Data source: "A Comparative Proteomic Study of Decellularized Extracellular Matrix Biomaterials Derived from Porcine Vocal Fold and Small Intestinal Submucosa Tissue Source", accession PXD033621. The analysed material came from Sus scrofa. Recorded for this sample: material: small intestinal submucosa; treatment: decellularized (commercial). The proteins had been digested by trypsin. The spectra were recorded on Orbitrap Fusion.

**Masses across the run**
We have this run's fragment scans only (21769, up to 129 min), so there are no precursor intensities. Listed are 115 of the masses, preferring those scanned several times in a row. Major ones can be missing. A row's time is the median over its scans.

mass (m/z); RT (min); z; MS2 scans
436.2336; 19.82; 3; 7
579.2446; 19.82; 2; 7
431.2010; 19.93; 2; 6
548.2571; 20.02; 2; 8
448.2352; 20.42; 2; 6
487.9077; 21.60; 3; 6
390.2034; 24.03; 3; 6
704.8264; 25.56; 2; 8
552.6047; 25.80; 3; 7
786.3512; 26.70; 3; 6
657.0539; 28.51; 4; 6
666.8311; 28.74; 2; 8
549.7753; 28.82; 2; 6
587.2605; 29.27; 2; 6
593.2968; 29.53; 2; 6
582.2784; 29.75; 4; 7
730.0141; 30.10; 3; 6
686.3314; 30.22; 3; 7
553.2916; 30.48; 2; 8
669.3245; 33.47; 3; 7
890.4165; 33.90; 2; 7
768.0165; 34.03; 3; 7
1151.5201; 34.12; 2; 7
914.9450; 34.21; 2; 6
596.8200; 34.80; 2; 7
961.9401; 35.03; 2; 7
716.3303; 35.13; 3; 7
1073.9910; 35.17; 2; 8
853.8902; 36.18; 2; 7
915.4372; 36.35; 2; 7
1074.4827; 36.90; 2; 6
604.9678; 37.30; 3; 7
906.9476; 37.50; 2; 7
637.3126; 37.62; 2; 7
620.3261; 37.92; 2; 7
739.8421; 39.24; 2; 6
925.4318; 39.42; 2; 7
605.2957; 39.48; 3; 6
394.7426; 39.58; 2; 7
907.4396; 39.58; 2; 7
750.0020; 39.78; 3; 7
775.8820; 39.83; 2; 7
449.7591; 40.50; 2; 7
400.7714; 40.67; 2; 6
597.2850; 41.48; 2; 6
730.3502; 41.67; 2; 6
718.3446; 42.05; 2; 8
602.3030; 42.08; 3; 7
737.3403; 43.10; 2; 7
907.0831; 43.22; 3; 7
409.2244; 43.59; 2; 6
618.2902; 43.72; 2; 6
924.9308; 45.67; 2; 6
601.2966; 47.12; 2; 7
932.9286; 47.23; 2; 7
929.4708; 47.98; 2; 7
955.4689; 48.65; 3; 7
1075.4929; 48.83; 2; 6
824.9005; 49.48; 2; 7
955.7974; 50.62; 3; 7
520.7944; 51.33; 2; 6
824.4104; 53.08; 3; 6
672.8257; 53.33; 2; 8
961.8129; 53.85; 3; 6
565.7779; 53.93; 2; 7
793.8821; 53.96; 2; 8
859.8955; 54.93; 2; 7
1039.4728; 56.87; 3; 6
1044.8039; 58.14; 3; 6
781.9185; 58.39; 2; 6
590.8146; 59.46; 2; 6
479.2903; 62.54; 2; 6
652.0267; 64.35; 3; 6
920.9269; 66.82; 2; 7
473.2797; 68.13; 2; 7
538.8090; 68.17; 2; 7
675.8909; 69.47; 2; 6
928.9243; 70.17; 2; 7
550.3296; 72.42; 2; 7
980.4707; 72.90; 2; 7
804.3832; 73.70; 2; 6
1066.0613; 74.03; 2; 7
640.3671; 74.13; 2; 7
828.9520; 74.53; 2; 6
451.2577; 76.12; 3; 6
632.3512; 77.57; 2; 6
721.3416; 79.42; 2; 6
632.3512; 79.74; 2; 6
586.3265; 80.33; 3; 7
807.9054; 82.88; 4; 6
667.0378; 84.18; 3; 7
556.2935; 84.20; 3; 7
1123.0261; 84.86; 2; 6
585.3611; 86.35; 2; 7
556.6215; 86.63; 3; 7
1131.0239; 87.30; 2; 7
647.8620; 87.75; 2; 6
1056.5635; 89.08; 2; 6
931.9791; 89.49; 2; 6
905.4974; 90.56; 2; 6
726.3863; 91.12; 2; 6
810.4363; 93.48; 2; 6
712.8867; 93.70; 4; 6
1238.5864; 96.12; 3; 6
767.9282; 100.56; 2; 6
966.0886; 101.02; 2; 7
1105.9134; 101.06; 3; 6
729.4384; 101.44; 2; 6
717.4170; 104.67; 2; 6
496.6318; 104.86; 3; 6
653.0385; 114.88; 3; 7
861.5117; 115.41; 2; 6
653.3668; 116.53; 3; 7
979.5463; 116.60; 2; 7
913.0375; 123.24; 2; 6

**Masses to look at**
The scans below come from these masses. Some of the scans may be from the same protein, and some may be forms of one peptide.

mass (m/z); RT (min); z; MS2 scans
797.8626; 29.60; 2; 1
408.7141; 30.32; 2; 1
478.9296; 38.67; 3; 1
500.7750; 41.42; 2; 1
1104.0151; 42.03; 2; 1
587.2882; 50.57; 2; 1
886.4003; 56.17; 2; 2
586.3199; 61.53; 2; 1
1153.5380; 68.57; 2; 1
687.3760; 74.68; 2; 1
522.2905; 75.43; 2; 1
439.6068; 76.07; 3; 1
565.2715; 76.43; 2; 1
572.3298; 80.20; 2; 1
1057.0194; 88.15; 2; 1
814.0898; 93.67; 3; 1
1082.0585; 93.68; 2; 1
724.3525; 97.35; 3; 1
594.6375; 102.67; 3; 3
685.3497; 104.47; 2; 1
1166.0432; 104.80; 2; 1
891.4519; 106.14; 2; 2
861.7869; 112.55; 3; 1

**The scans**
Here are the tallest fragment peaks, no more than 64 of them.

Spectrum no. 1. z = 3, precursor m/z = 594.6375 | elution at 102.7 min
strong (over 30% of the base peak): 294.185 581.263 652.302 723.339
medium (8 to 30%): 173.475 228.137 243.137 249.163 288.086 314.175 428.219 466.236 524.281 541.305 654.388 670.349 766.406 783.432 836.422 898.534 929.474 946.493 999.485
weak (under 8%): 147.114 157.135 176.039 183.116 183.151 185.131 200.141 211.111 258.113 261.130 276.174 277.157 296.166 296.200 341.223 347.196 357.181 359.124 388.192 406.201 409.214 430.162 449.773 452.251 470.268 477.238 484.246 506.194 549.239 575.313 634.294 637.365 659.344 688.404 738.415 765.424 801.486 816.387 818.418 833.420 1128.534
Candidates, best first:
#1 LNLEAIEYLAADGDFK (0.99)
Source protein: a variant or close relative of Galectin-1 (LGALS1, Q49I35)
Marked peaks: 147.114 y1, 157.135 internal-AI-CO, 185.131 internal-AI, 200.141 a2, 211.111 b2-NH3, 228.137 b2, 243.137 internal-LE, 258.113 internal-AAD, 276.174 y2-H2O, 277.157 y2-NH3, 288.086 internal-DGD, 294.185 y2, 296.166 internal-LEA-H2O, 314.175 internal-LEA, 341.223 b3, 357.181 internal-NLE, 359.124 internal-ADGD, 388.192 internal-IEY-H2O, 406.201 internal-IEY, 409.214 y3, 428.219 internal-NLEA, 452.251 b4-H2O, 466.236 y4, 470.268 b4, 477.238 internal-AIEY, 524.281 b5-NH3, 541.305 b5, 581.263 y5, 634.294 y6-H2O, 637.365 b6-NH3, 652.302 y6, 654.388 b6, 723.339 y7, 765.424 b7-H2O, 766.406 b7-NH3, 783.432 b7, 818.418 y8-H2O, 836.422 y8, 929.474 b8-NH3, 946.493 b8, 999.485 y9, 1128.534 y10

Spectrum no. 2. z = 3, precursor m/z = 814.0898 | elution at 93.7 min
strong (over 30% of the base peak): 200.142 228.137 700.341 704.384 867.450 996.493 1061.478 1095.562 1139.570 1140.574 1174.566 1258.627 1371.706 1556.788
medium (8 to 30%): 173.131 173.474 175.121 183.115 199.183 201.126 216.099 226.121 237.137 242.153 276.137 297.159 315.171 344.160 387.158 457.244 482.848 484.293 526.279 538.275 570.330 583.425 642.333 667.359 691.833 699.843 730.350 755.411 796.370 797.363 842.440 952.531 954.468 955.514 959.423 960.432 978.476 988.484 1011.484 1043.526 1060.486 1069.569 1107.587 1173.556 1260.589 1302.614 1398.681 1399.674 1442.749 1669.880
Candidates, best first:
#1 NLSLSQQLNAIYVEYGYHVTK (0.99)
Source protein: Phosphoglucomutase 2 (PGM2, A0A4X1V2W4)
Marked peaks: 173.131 internal-LS-CO, 183.115 internal-LS-H2O, 200.142 a2, 201.126 internal-LS, 216.099 internal-SQ, 228.137 b2, 237.137 internal-HV, 242.153 internal-QL, 297.159 b3-H2O, 315.171 b3, 344.160 internal-SQQ, 457.244 internal-LSQQ, 484.293 y4, 704.384 y6, 867.450 y7, 978.476 y8-H2O, 996.493 y8, 1069.569 b10, 1095.562 y9, 1258.627 y10, 1371.706 y11, 1442.749 y12, 1556.788 y13, 1669.880 y14

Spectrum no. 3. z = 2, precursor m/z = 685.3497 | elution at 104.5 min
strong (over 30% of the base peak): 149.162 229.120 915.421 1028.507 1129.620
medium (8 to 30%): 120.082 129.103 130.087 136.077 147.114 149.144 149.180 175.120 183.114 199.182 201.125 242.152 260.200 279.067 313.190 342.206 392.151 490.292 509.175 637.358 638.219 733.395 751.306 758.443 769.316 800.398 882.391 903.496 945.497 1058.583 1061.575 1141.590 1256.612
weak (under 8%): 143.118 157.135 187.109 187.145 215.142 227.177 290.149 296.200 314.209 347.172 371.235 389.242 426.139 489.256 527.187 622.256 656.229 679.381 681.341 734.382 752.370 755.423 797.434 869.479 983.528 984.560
Candidates, best first:
#1 LDILDM[+31.9898]FTEIK (0.90)
Source protein: Adenylosuccinate synthetase isozyme 2 (ADSS2, A4Z6H1)
Marked peaks: 120.082 imm F, 129.103 y1-H2O, 130.087 y1-NH3, 147.114 y1, 199.182 internal-IL-CO, 201.125 a2, 227.177 internal-IL, 229.120 b2, 260.200 y2, 279.067 internal-DM[+31.9898], 314.209 a3, 342.206 b3, 371.235 y3-H2O, 389.242 y3, 392.151 internal-LDM[+31.9898], 426.139 internal-DM[+31.9898]F, 490.292 y4, 527.187 internal-DM[+31.9898]FT, 637.358 y5, 800.398 y6, 915.421 y7, 1028.507 y8, 1141.590 y9, 1256.612 y10

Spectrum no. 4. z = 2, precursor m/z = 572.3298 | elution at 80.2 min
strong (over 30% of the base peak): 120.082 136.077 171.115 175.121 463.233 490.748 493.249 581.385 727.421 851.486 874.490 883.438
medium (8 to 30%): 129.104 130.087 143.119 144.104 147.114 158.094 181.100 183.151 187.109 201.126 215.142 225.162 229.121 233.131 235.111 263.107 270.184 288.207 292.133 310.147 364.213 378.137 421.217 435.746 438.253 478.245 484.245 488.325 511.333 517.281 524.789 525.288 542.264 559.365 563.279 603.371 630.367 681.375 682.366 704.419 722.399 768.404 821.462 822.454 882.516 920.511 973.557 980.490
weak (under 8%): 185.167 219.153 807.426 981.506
Candidates, best first:
#1 VAVFPIGIGDR (0.99)
Source protein: von Willebrand factor (VWF, Q28833)
Marked peaks: 120.082 imm F, 143.119 a2, 158.094 y1-NH3, 171.115 b2, 175.121 y1, 270.184 b3, 364.213 y7(2+), 517.281 y5, 630.367 y6, 727.421 y7, 874.490 y8, 973.557 y9

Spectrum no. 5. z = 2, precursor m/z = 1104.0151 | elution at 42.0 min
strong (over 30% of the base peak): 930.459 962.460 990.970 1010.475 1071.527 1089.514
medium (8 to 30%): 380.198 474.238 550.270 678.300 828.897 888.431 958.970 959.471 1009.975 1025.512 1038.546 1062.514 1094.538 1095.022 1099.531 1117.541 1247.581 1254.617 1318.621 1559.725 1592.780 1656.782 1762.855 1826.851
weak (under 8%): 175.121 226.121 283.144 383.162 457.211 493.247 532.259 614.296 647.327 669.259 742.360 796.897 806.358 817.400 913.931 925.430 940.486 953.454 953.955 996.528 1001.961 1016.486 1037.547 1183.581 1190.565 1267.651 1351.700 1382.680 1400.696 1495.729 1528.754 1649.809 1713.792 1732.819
Candidates, best first:
#1 GASGPAGPP[+15.9949]GAQGPP[+15.9949]GLQGM[+15.9949]P[+15.9949]GER (0.25)
#2 GASGP[+15.9949]AGPPGAQGPP[+15.9949]GLQGM[+15.9949]P[+15.9949]GER (0.10)
Localization is not certain.
Source protein: Collagen type II alpha 1 chain (COL2A1, A0A8D0WGK8), if the peptide is right
Marked peaks, assuming the first: 175.121 y1, 457.211 y4-NH3, 474.238 y4, 614.296 y6-CH4SO, 678.300 y6, 742.360 y7-CH4SO, 806.358 y7, 958.970 y20-H2O(2+), 959.471 y20-H2O(2+) isotope, 1025.512 y10-CH4SO, 1089.514 y10, 1095.022 precursor-H2O(2+)

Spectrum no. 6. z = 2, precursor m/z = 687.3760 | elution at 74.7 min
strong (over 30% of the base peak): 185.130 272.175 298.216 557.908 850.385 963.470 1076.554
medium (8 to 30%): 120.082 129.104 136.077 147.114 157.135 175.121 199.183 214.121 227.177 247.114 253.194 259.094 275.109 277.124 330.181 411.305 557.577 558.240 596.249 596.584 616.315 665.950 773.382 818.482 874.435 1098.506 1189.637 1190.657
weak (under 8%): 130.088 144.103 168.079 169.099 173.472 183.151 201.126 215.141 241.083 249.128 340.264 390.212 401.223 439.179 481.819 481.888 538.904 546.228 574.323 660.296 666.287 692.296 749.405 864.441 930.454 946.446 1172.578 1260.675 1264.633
Candidates, best first:
#1 IALLLM[+31.9898]ASQEPR (0.85)
Source protein: von Willebrand factor (VWF, Q28833)
Marked peaks: 157.135 a2, 175.121 y1, 185.130 b2, 199.183 internal-LL-CO, 227.177 internal-LL, 249.128 internal-LM[+31.9898]-CO, 272.175 y2, 277.124 internal-LM[+31.9898], 298.216 b3, 340.264 internal-LLL, 390.212 internal-LLM[+31.9898], 401.223 y3, 411.305 b4, 616.315 y5, 850.385 y7, 946.446 y8-NH3, 963.470 y8, 1076.554 y9, 1189.637 y10, 1260.675 y11

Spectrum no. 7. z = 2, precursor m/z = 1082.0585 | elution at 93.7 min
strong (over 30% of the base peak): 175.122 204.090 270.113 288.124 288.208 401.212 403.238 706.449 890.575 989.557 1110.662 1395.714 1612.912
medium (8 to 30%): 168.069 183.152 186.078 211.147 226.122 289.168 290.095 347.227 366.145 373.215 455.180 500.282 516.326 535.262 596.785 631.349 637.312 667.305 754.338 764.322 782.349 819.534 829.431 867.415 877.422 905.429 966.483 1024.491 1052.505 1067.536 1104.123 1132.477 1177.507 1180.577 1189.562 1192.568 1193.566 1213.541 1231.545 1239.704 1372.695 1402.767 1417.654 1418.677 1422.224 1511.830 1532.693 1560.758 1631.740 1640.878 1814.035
Candidates, best first:
#1 LQNLDALTNLTVLSM[+31.9898]QSNR (0.40)
Source protein: Protein phosphatase 1 regulatory subunit 7 (A0A8D1WKB8), if the peptide is right
Marked peaks: 175.122 y1, 289.168 y2, 867.415 y7, 966.483 y8, 1067.536 y9, 1395.714 y12

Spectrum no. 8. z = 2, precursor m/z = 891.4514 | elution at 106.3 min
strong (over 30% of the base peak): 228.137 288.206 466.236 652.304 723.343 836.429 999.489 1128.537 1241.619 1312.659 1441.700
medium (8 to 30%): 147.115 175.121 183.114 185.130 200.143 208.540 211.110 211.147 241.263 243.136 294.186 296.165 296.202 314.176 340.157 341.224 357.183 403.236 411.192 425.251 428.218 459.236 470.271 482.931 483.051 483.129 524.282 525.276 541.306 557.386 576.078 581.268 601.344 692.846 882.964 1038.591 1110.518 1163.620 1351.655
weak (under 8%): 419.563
The same neutral mass as scan 1, in a different charge state, but 4 min later. The peaks in common include scan 1's y2, y4, y5, y6, y7, y8, y9 and y10.
Candidates, best first:
#1 LNLEAIEYLAADGDFK (0.99)
Source protein: a variant or close relative of Galectin-1 (LGALS1, Q49I35)
Marked peaks: 147.115 y1, 185.130 internal-AI, 200.143 a2, 211.110 b2-NH3, 228.137 b2, 243.136 internal-LE, 294.186 y2, 296.165 internal-LEA-H2O, 314.176 internal-LEA, 341.224 b3, 357.183 internal-NLE, 428.218 internal-NLEA, 466.236 y4, 470.271 b4, 524.282 b5-NH3, 541.306 b5, 581.268 y5, 652.304 y6, 723.343 y7, 836.429 y8, 999.489 y9, 1110.518 y10-H2O, 1128.537 y10, 1241.619 y11, 1312.659 y12, 1441.700 y13

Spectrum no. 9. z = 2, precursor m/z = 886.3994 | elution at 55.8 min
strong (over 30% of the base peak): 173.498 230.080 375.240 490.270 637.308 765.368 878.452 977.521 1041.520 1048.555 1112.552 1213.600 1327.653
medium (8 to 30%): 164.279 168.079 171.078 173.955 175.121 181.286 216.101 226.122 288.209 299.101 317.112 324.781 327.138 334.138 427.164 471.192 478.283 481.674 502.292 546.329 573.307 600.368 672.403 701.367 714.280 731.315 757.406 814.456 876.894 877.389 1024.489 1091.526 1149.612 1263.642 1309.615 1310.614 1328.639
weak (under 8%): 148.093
Candidates, best first:
#1 DNSQNTAYLQM[+15.9949]N[+0.9840]SLR (0.99)
Source protein: IgG heavy chain (IGHG, L8B0W0)
Marked peaks: 175.121 y1, 216.101 internal-SQ, 230.080 b2, 288.209 y2, 299.101 b3-H2O, 317.112 b3, 375.240 y3, 427.164 b4-H2O, 490.270 y4, 573.307 y5-CH4SO, 637.308 y5, 701.367 y6-CH4SO, 714.280 b7-NH3, 731.315 b7, 765.368 y6, 814.456 y7-CH4SO, 878.452 y7, 977.521 y8-CH4SO, 1024.489 y8-NH3, 1041.520 y8, 1048.555 y9-CH4SO, 1112.552 y9, 1149.612 y10-CH4SO, 1213.600 y10, 1263.642 y11-CH4SO, 1309.615 y11-H2O, 1310.614 y11-NH3, 1327.653 y11

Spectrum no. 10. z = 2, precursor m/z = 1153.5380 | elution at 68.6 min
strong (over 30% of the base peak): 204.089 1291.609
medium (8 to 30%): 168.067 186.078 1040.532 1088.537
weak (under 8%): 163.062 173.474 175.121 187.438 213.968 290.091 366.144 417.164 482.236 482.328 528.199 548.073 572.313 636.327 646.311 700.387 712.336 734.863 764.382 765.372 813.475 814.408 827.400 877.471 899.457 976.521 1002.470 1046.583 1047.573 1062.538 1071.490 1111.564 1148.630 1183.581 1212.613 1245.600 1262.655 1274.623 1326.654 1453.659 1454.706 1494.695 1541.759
Candidates, best first:
#1 FTISSDNSQNTAYLQM[+15.9949]NSLR (0.90)
Source protein: a variant or close relative of IgG heavy chain (IGHG, L8B0W0)
Marked peaks: 175.121 y1, 636.327 y5, 764.382 y6, 877.471 y7, 1040.532 y8, 1047.573 y9-CH4SO, 1071.490 y19-NH3(2+), 1111.564 y9, 1212.613 y10, 1262.655 y11-CH4SO, 1326.654 y11, 1454.706 y12, 1541.759 y13

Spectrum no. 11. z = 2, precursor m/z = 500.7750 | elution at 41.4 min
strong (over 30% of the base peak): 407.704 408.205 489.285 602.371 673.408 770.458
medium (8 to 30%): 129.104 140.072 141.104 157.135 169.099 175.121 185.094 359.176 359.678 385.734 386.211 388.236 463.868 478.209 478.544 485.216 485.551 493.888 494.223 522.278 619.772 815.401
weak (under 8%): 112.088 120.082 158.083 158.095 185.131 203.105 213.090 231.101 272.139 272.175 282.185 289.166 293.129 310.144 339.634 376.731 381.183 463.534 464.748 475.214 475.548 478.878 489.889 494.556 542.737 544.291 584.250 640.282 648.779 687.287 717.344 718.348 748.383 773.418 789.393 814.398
Candidates, best first:
#1 ETPALTVNR (0.99)
Source protein: Acetyl-CoA acyltransferase 2 (ACAA2, A0A8D0NUH5)
Marked peaks: 112.088 imm R-NH3, 158.095 y1-NH3, 175.121 y1, 203.105 a2, 213.090 b2-H2O, 231.101 b2, 272.139 y2-NH3, 282.185 internal-PAL, 289.166 y2, 310.144 b3-H2O, 376.731 y7-H2O(2+), 381.183 b4-H2O, 385.734 y7(2+), 388.236 y3, 489.285 y4, 602.371 y5, 673.408 y6, 770.458 y7

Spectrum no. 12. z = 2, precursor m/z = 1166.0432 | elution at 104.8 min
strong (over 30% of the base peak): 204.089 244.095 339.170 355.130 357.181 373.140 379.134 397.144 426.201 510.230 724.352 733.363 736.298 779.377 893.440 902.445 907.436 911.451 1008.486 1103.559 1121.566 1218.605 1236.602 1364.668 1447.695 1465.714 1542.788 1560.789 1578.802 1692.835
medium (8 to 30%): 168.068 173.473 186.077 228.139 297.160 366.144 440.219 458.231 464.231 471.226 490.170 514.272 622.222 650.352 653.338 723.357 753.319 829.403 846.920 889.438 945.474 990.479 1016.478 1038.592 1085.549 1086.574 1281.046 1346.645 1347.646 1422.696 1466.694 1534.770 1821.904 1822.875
Candidates, best first:
#1 EENVGLHQTLDQTLNELNC[+47.9847]I (0.85)
Source protein: Tropomyosin alpha-4 chain (TPM4, P67937)
Marked peaks: 228.139 internal-LN, 244.095 internal-EN, 355.130 b3-H2O, 357.181 internal-LDQ, 373.140 b3, 379.134 y3-H2O, 397.144 y3, 458.231 internal-QTLD, 471.226 internal-NELN, 510.230 y4, 724.352 b13-H2O(2+), 733.363 b13(2+), 736.298 y6-NH3, 753.319 y6, 779.377 b7, 846.920 b15(2+), 889.438 b8-H2O, 893.440 y15-NH3(2+), 902.445 b16-H2O(2+), 907.436 b8, 911.451 b16(2+), 990.479 b9-H2O, 1008.486 b9, 1103.559 b10-H2O, 1121.566 b10, 1218.605 b11-H2O, 1236.602 b11, 1346.645 b12-H2O, 1347.646 b12-NH3, 1364.668 b12, 1447.695 b13-H2O, 1465.714 b13, 1560.789 b14-H2O, 1578.802 b14, 1692.835 b15, 1821.904 b16

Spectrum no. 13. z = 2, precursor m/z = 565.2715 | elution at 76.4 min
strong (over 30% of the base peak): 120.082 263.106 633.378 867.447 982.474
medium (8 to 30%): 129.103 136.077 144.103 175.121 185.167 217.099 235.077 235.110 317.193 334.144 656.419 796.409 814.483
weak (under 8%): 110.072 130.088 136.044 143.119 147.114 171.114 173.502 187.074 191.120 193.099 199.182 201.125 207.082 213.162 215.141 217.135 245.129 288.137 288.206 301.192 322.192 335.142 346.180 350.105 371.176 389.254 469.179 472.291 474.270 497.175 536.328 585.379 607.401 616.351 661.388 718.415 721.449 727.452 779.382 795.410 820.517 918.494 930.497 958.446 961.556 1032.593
Candidates, best first:
#1 FDAM[+31.9898]PFTLR (0.90)
Source protein: Proliferation-associated protein 2G4 (PA2G4, A0A8D0PKU8)
Marked peaks: 120.082 imm F, 175.121 y1, 187.074 internal-DA, 207.082 internal-AM[+31.9898]-CO, 215.141 internal-TL, 217.135 internal-PF-CO, 235.077 internal-AM[+31.9898], 235.110 a2, 245.129 internal-PF, 263.106 b2, 288.206 y2, 317.193 y5(2+), 334.144 b3, 346.180 internal-PFT, 350.105 internal-DAM[+31.9898], 389.254 y3, 469.179 a4, 497.175 b4, 536.328 y4, 616.351 y5-NH3, 633.378 y5, 779.382 y6-NH3, 796.409 y6, 867.447 y7, 982.474 y8

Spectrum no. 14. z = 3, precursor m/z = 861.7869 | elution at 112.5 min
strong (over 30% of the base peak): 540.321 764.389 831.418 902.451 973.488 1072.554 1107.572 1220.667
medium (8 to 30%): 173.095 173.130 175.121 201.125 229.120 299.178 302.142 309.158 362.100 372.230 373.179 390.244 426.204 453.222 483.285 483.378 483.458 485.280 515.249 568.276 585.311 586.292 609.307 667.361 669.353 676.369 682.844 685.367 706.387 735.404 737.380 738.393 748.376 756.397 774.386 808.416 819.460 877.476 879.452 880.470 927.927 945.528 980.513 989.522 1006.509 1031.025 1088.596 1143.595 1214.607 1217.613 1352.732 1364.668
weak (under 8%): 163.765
Candidates, best first:
#1 TAEAAAAVALGTVATAAAVAAGM[+31.9898]APAGPAK (0.40)
Source protein: Microtubule associated protein 1B (MAP1B, A0A287BL20), if the peptide is right
Marked peaks: 173.095 b2, 201.125 y2-NH3, 302.142 b3, 372.230 y4, 373.179 b4, 426.204 b5-H2O, 515.249 b6, 540.321 y6, 568.276 b7-H2O, 586.292 b7, 667.361 b8-H2O, 685.367 b8, 738.393 b9-H2O, 756.397 b9, 774.386 y8, 831.418 y9, 902.451 y10, 973.488 y11, 1072.554 y12, 1143.595 y13

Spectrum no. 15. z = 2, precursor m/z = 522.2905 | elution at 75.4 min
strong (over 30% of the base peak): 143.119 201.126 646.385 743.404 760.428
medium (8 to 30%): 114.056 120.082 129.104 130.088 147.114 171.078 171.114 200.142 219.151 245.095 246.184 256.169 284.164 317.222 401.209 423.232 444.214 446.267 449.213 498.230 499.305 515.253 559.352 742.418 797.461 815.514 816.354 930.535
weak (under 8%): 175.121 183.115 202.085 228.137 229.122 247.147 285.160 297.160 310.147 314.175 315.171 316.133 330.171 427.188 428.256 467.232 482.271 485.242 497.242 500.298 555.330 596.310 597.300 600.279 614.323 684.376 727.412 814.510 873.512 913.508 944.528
Candidates, best first:
#1 [+42.0106]-AGLNSLEAVK (0.99)
Source protein: Tropomyosin alpha-4 chain (TPM4, P67937)
Marked peaks: 114.056 b1, 129.104 y1-H2O, 130.088 y1-NH3, 143.119 internal-GL-CO, 147.114 y1, 171.078 b2, 171.114 internal-GL, 183.115 internal-SL-H2O, 200.142 internal-LN-CO, 201.126 internal-SL, 202.085 internal-NS, 228.137 internal-LN, 246.184 y2, 256.169 a3, 284.164 b3, 285.160 internal-GLN, 297.160 internal-LNS-H2O, 314.175 internal-LEA, 315.171 internal-LNS, 317.222 y3, 330.171 internal-SLE, 401.209 internal-SLEA, 428.256 y4-H2O, 444.214 internal-NSLE, 446.267 y4, 467.232 b5-H2O, 485.242 b5, 559.352 y5, 646.385 y6, 742.418 y7-H2O, 743.404 y7-NH3, 760.428 y7, 873.512 y8, 913.508 y9-NH3, 930.535 y9

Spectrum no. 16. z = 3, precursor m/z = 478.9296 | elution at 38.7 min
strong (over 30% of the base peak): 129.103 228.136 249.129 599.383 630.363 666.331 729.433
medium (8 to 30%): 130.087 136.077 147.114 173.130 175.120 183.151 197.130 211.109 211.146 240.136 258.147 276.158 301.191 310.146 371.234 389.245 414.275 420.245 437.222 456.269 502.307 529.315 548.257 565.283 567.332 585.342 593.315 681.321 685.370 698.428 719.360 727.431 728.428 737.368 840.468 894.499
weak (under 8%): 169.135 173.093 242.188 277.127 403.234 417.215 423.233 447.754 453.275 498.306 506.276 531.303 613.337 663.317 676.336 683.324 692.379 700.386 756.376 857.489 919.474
Candidates, best first:
#1 KQQISLATQM[+31.9898]VR (0.90)
Source protein: T-complex protein 1 subunit epsilon (A0A8D1CTH2)
Marked peaks: 175.120 y1, 240.136 b2-NH3, 417.215 y7-NH3(2+), 437.222 y3, 498.306 b4, 548.257 y4-NH3, 565.283 y4, 567.332 b5-H2O, 585.342 b5, 666.331 y5, 698.428 b6, 719.360 y6-H2O, 737.368 y6, 919.474 y8-H2O

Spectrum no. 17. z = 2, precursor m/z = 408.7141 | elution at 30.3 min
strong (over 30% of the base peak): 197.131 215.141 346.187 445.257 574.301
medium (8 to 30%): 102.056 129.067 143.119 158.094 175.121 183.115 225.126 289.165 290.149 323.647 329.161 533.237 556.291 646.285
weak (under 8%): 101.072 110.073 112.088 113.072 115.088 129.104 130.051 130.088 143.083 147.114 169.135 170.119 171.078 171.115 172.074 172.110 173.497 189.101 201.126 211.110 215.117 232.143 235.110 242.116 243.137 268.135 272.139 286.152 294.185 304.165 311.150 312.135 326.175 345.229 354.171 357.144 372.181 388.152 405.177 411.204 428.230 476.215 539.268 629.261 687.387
Candidates, best first:
#1 EIEVGGGR (0.99)
Source protein: 40S ribosomal protein S7 (RPS7, A0A287A9Y6)
Marked peaks: 102.056 a1, 112.088 imm R-NH3, 158.094 y1-NH3, 172.074 internal-GGG, 175.121 y1, 215.117 y2-NH3, 215.141 a2, 225.126 b2-H2O, 232.143 y2, 243.137 b2, 272.139 y3-NH3, 289.165 y3, 329.161 y4-NH3, 346.187 y4, 354.171 b3-H2O, 372.181 b3, 428.230 y5-NH3, 445.257 y5, 556.291 y6-H2O, 574.301 y6, 687.387 y7

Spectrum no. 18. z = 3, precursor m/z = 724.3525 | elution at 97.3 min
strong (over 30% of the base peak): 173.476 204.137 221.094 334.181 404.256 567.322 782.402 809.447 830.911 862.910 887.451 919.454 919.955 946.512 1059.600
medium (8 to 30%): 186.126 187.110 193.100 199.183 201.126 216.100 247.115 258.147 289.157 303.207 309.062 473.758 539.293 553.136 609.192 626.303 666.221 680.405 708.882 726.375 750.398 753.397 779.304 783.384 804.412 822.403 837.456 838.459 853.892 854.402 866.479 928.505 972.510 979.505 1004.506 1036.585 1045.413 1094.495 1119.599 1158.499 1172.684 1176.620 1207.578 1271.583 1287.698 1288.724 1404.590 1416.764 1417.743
Candidates, best first:
#1 YGIIC[+58.0055]M[+15.9949]EDLIHEIYTVGK (0.99)
Source protein: Large ribosomal subunit protein uL30 (RPL7, A0A8W4FHN2)
Marked peaks: 186.126 y2-H2O, 187.110 y2-NH3, 193.100 a2, 201.126 internal-TV, 204.137 y2, 221.094 b2, 258.147 internal-TVG, 303.207 y3, 309.062 internal-C[+58.0055]M[+15.9949], 334.181 b3, 404.256 y4, 473.758 y8(2+), 553.136 internal-C[+58.0055]M[+15.9949]ED, 567.322 y5, 680.405 y6, 708.882 y12(2+), 750.398 y13-CH4SO(2+), 782.402 y13(2+), 809.447 y7, 830.911 y14-CH4SO(2+), 854.402 y14-NH3(2+), 862.910 y14(2+), 887.451 y15-CH4SO(2+), 919.454 y15(2+), 919.955 y15(2+) isotope, 928.505 y8-H2O, 946.512 y8, 972.510 y17-CH4SO(2+), 1004.506 y17(2+), 1059.600 y9, 1172.684 y10, 1287.698 y11, 1416.764 y12

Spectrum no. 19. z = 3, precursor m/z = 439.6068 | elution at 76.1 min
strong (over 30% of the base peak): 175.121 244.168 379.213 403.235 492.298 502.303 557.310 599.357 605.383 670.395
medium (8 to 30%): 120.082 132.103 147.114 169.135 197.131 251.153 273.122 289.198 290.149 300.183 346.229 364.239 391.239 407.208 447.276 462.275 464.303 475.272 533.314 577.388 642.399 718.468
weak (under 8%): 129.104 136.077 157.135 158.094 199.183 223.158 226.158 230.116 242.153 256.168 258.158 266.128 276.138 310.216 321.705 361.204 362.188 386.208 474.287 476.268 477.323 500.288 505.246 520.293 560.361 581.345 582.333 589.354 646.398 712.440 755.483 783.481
Candidates, best first:
#1 LQHLLLPVLDR (0.99)
Source protein: Complement factor D (CFD, P51779)
Marked peaks: 158.094 y1-NH3, 169.135 internal-PV-CO, 175.121 y1, 197.131 internal-PV, 223.158 internal-HL-CO, 242.153 b2, 251.153 internal-HL, 266.128 internal-QH, 273.122 y2-NH3, 290.149 y2, 300.183 y5(2+), 310.216 internal-LPV, 361.204 b3-H2O, 362.188 b3-NH3, 364.239 internal-HLL, 379.213 b3, 386.208 y3-NH3, 403.235 y3, 464.303 a4, 474.287 b4-H2O, 475.272 b4-NH3, 477.323 internal-HLLL, 492.298 b4, 502.303 y4, 577.388 a5, 581.345 y5-H2O, 582.333 y5-NH3, 599.357 y5, 605.383 b5, 712.440 y6, 718.468 b6

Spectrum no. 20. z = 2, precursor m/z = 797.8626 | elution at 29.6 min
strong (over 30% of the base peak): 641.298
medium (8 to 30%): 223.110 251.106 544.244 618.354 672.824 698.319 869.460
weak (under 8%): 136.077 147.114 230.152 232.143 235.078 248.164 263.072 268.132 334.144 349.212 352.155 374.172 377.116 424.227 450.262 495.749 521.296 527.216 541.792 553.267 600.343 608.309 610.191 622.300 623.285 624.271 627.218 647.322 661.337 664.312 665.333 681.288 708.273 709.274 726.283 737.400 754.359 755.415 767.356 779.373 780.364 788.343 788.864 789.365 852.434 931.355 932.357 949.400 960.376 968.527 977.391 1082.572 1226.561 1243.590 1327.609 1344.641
Candidates, best first:
#1 SYTC[+58.0055]NVNHPATTTK (0.99)
Source protein: IgG heavy chain (IGHG, L8B0W0)
Marked peaks: 136.077 imm Y, 147.114 y1, 223.110 a2, 230.152 y2-H2O, 235.078 internal-TC[+58.0055]-CO, 248.164 y2, 251.106 b2, 263.072 internal-TC[+58.0055], 334.144 b3-H2O, 349.212 y3, 352.155 b3, 377.116 internal-TC[+58.0055]N, 450.262 y4, 521.296 y5, 541.792 y10(2+), 600.343 y6-H2O, 610.191 b5-NH3, 618.354 y6, 622.300 y11(2+), 627.218 b5, 664.312 y12-NH3(2+), 672.824 y12(2+), 708.273 b6-H2O, 726.283 b6, 737.400 y7-H2O, 754.359 y13(2+), 755.415 y7, 788.864 precursor-H2O(2+), 789.365 precursor-NH3(2+), 852.434 y8-NH3, 869.460 y8, 949.400 a8, 968.527 y9, 977.391 b8, 1082.572 y10, 1226.561 y11-NH3, 1243.590 y11, 1327.609 y12-NH3, 1344.641 y12

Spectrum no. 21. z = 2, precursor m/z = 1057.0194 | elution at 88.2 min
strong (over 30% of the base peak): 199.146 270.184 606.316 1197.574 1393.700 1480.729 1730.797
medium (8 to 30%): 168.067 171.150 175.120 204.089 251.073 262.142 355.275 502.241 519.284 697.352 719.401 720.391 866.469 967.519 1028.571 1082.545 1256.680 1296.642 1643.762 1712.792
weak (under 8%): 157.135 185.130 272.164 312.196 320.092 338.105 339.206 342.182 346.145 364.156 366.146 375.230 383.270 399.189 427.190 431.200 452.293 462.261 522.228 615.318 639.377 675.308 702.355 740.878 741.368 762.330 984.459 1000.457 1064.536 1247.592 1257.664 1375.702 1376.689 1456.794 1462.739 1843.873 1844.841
Candidates, best first:
#1 VVALSM[+31.9898]SPVDDTFISGSLDK (0.90)
Source protein: WD repeat-containing protein 82 (WDR82, A0A8D1GK14)
Marked peaks: 157.135 internal-AL-CO, 171.150 a2, 185.130 internal-AL, 199.146 b2, 251.073 internal-SM[+31.9898], 262.142 y2, 270.184 b3, 272.164 internal-ALS, 320.092 internal-SM[+31.9898]S-H2O, 338.105 internal-SM[+31.9898]S, 346.145 internal-LSM[+31.9898]-H2O, 355.275 a4, 364.156 internal-LSM[+31.9898], 375.230 y3, 383.270 b4, 399.189 internal-SPVD, 452.293 b5-H2O, 462.261 y4, 519.284 y5, 606.316 y6, 615.318 b6-H2O, 675.308 internal-PVDDTF, 697.352 y13(2+), 702.355 b7-H2O, 719.401 y7, 866.469 y8, 967.519 y9, 1064.536 y10-H2O, 1082.545 y10, 1197.574 y11, 1247.592 b12, 1296.642 y12, 1393.700 y13, 1480.729 y14, 1643.762 y15, 1712.792 y16-H2O, 1730.797 y16, 1843.873 y17

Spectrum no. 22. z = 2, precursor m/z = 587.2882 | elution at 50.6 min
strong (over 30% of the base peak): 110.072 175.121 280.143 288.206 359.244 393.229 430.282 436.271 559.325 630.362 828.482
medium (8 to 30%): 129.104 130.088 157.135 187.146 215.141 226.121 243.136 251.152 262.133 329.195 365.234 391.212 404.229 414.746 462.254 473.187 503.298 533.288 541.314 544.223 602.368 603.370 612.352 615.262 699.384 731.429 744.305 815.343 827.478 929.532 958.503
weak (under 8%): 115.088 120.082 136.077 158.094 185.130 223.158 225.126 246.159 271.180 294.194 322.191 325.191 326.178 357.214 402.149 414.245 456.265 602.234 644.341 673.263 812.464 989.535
Candidates, best first:
#1 AAHLC[+47.9847]AEAALR (0.90)
Source protein: Proliferation-associated protein 2G4 (PA2G4, A0A8D0PKU8)
Marked peaks: 110.072 imm H, 115.088 a2, 157.135 internal-AL-CO, 158.094 y1-NH3, 175.121 y1, 185.130 internal-AL, 223.158 internal-HL-CO, 251.152 internal-HL, 262.133 b3-H2O, 271.180 y2-NH3, 280.143 b3, 288.206 y2, 322.191 internal-AHL, 359.244 y3, 365.234 a4, 393.229 b4, 402.149 internal-HLC[+47.9847], 430.282 y4, 473.187 internal-AHLC[+47.9847], 541.314 y5-H2O, 544.223 b5, 559.325 y5, 612.352 y6-H2O, 615.262 b6, 630.362 y6, 744.305 b7, 815.343 b8

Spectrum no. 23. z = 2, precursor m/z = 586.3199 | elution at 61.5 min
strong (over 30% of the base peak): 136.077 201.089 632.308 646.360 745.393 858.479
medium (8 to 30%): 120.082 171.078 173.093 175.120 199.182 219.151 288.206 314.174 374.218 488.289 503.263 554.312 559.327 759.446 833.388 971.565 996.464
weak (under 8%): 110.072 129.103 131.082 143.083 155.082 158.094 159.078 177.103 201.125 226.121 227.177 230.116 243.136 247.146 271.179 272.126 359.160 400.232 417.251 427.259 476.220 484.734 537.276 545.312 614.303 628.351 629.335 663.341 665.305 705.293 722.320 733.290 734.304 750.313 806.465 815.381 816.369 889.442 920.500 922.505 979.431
Candidates, best first:
#1 AELLLEEAQR (0.99)
Source protein: Laminin subunit beta-1 (A0A8D1QYF3)
Marked peaks: 158.094 y1-NH3, 173.093 a2, 175.120 y1, 201.089 b2, 314.174 b3, 374.218 y3, 427.259 b4, 503.263 y4, 614.303 y5-H2O, 632.308 y5, 745.393 y6, 858.479 y7, 971.565 y8
Probably co-isolated: VFDKDGNGYISAAELR (3+), giving 247.146 b2, 288.206 y2, 417.251 y3, 488.289 y4, 559.327 y5, 646.360 y6, 759.446 y7, 833.388 b8, 922.505 y8

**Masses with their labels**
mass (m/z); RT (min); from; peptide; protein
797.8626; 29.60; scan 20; SYTC[+58.0055]NVNHPATTTK; IGHG
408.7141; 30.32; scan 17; EIEVGGGR; RPS7
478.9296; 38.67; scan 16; KQQISLATQM[+31.9898]VR; T-complex protein 1 subunit epsilon (A0A8D1CTH2)
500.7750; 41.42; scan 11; ETPALTVNR; ACAA2
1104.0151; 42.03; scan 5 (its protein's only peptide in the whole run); GASGPAGPP[+15.9949]GAQGPP[+15.9949]GLQGM[+15.9949]P[+15.9949]GER (only a guess); COL2A1, if the peptide is right (rests on one peptide)
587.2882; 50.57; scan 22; AAHLC[+47.9847]AEAALR; PA2G4
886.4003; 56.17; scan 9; DNSQNTAYLQM[+15.9949]N[+0.9840]SLR; IGHG
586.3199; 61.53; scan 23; AELLLEEAQR; Laminin subunit beta-1 (A0A8D1QYF3)
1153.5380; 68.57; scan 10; FTISSDNSQNTAYLQM[+15.9949]NSLR; a variant or close relative of IGHG
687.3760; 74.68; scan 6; IALLLM[+31.9898]ASQEPR; VWF
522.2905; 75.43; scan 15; [+42.0106]-AGLNSLEAVK; TPM4
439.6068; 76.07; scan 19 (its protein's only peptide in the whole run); LQHLLLPVLDR; CFD (rests on one peptide)
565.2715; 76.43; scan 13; FDAM[+31.9898]PFTLR; PA2G4
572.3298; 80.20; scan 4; VAVFPIGIGDR; VWF
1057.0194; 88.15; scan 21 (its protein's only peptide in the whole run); VVALSM[+31.9898]SPVDDTFISGSLDK; WDR82 (rests on one peptide)
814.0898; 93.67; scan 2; NLSLSQQLNAIYVEYGYHVTK; PGM2
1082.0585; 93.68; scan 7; LQNLDALTNLTVLSM[+31.9898]QSNR (only a guess); Protein phosphatase 1 regulatory subunit 7 (A0A8D1WKB8), if the peptide is right
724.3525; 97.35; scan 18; YGIIC[+58.0055]M[+15.9949]EDLIHEIYTVGK; RPL7
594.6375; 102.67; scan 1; LNLEAIEYLAADGDFK; a variant or close relative of LGALS1
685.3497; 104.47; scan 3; LDILDM[+31.9898]FTEIK; ADSS2
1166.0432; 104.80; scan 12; EENVGLHQTLDQTLNELNC[+47.9847]I; TPM4
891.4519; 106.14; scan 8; LNLEAIEYLAADGDFK; a variant or close relative of LGALS1
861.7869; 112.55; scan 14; TAEAAAAVALGTVATAAAVAAGM[+31.9898]APAGPAK (only a guess); MAP1B, if the peptide is right

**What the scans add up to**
- Scans 4 and 6: 2 peptides of von Willebrand factor (VWF, Q28833). These scans cover residues 1050-1061 and 1489-1499 of its 2482 residues.
- Scans 9, 10 and 20: 3 peptides of IgG heavy chain (IGHG, L8B0W0) or of its close relatives.
- Scans 12 and 15: 2 peptides of Tropomyosin alpha-4 chain (TPM4, P67937). These scans cover residues 2-11 and 229-248 of its 248 residues.
- Scans 13 and 22: 2 peptides of Proliferation-associated protein 2G4 (PA2G4, A0A8D0PKU8). These scans cover residues 145-155 and 273-281 of its 394 residues.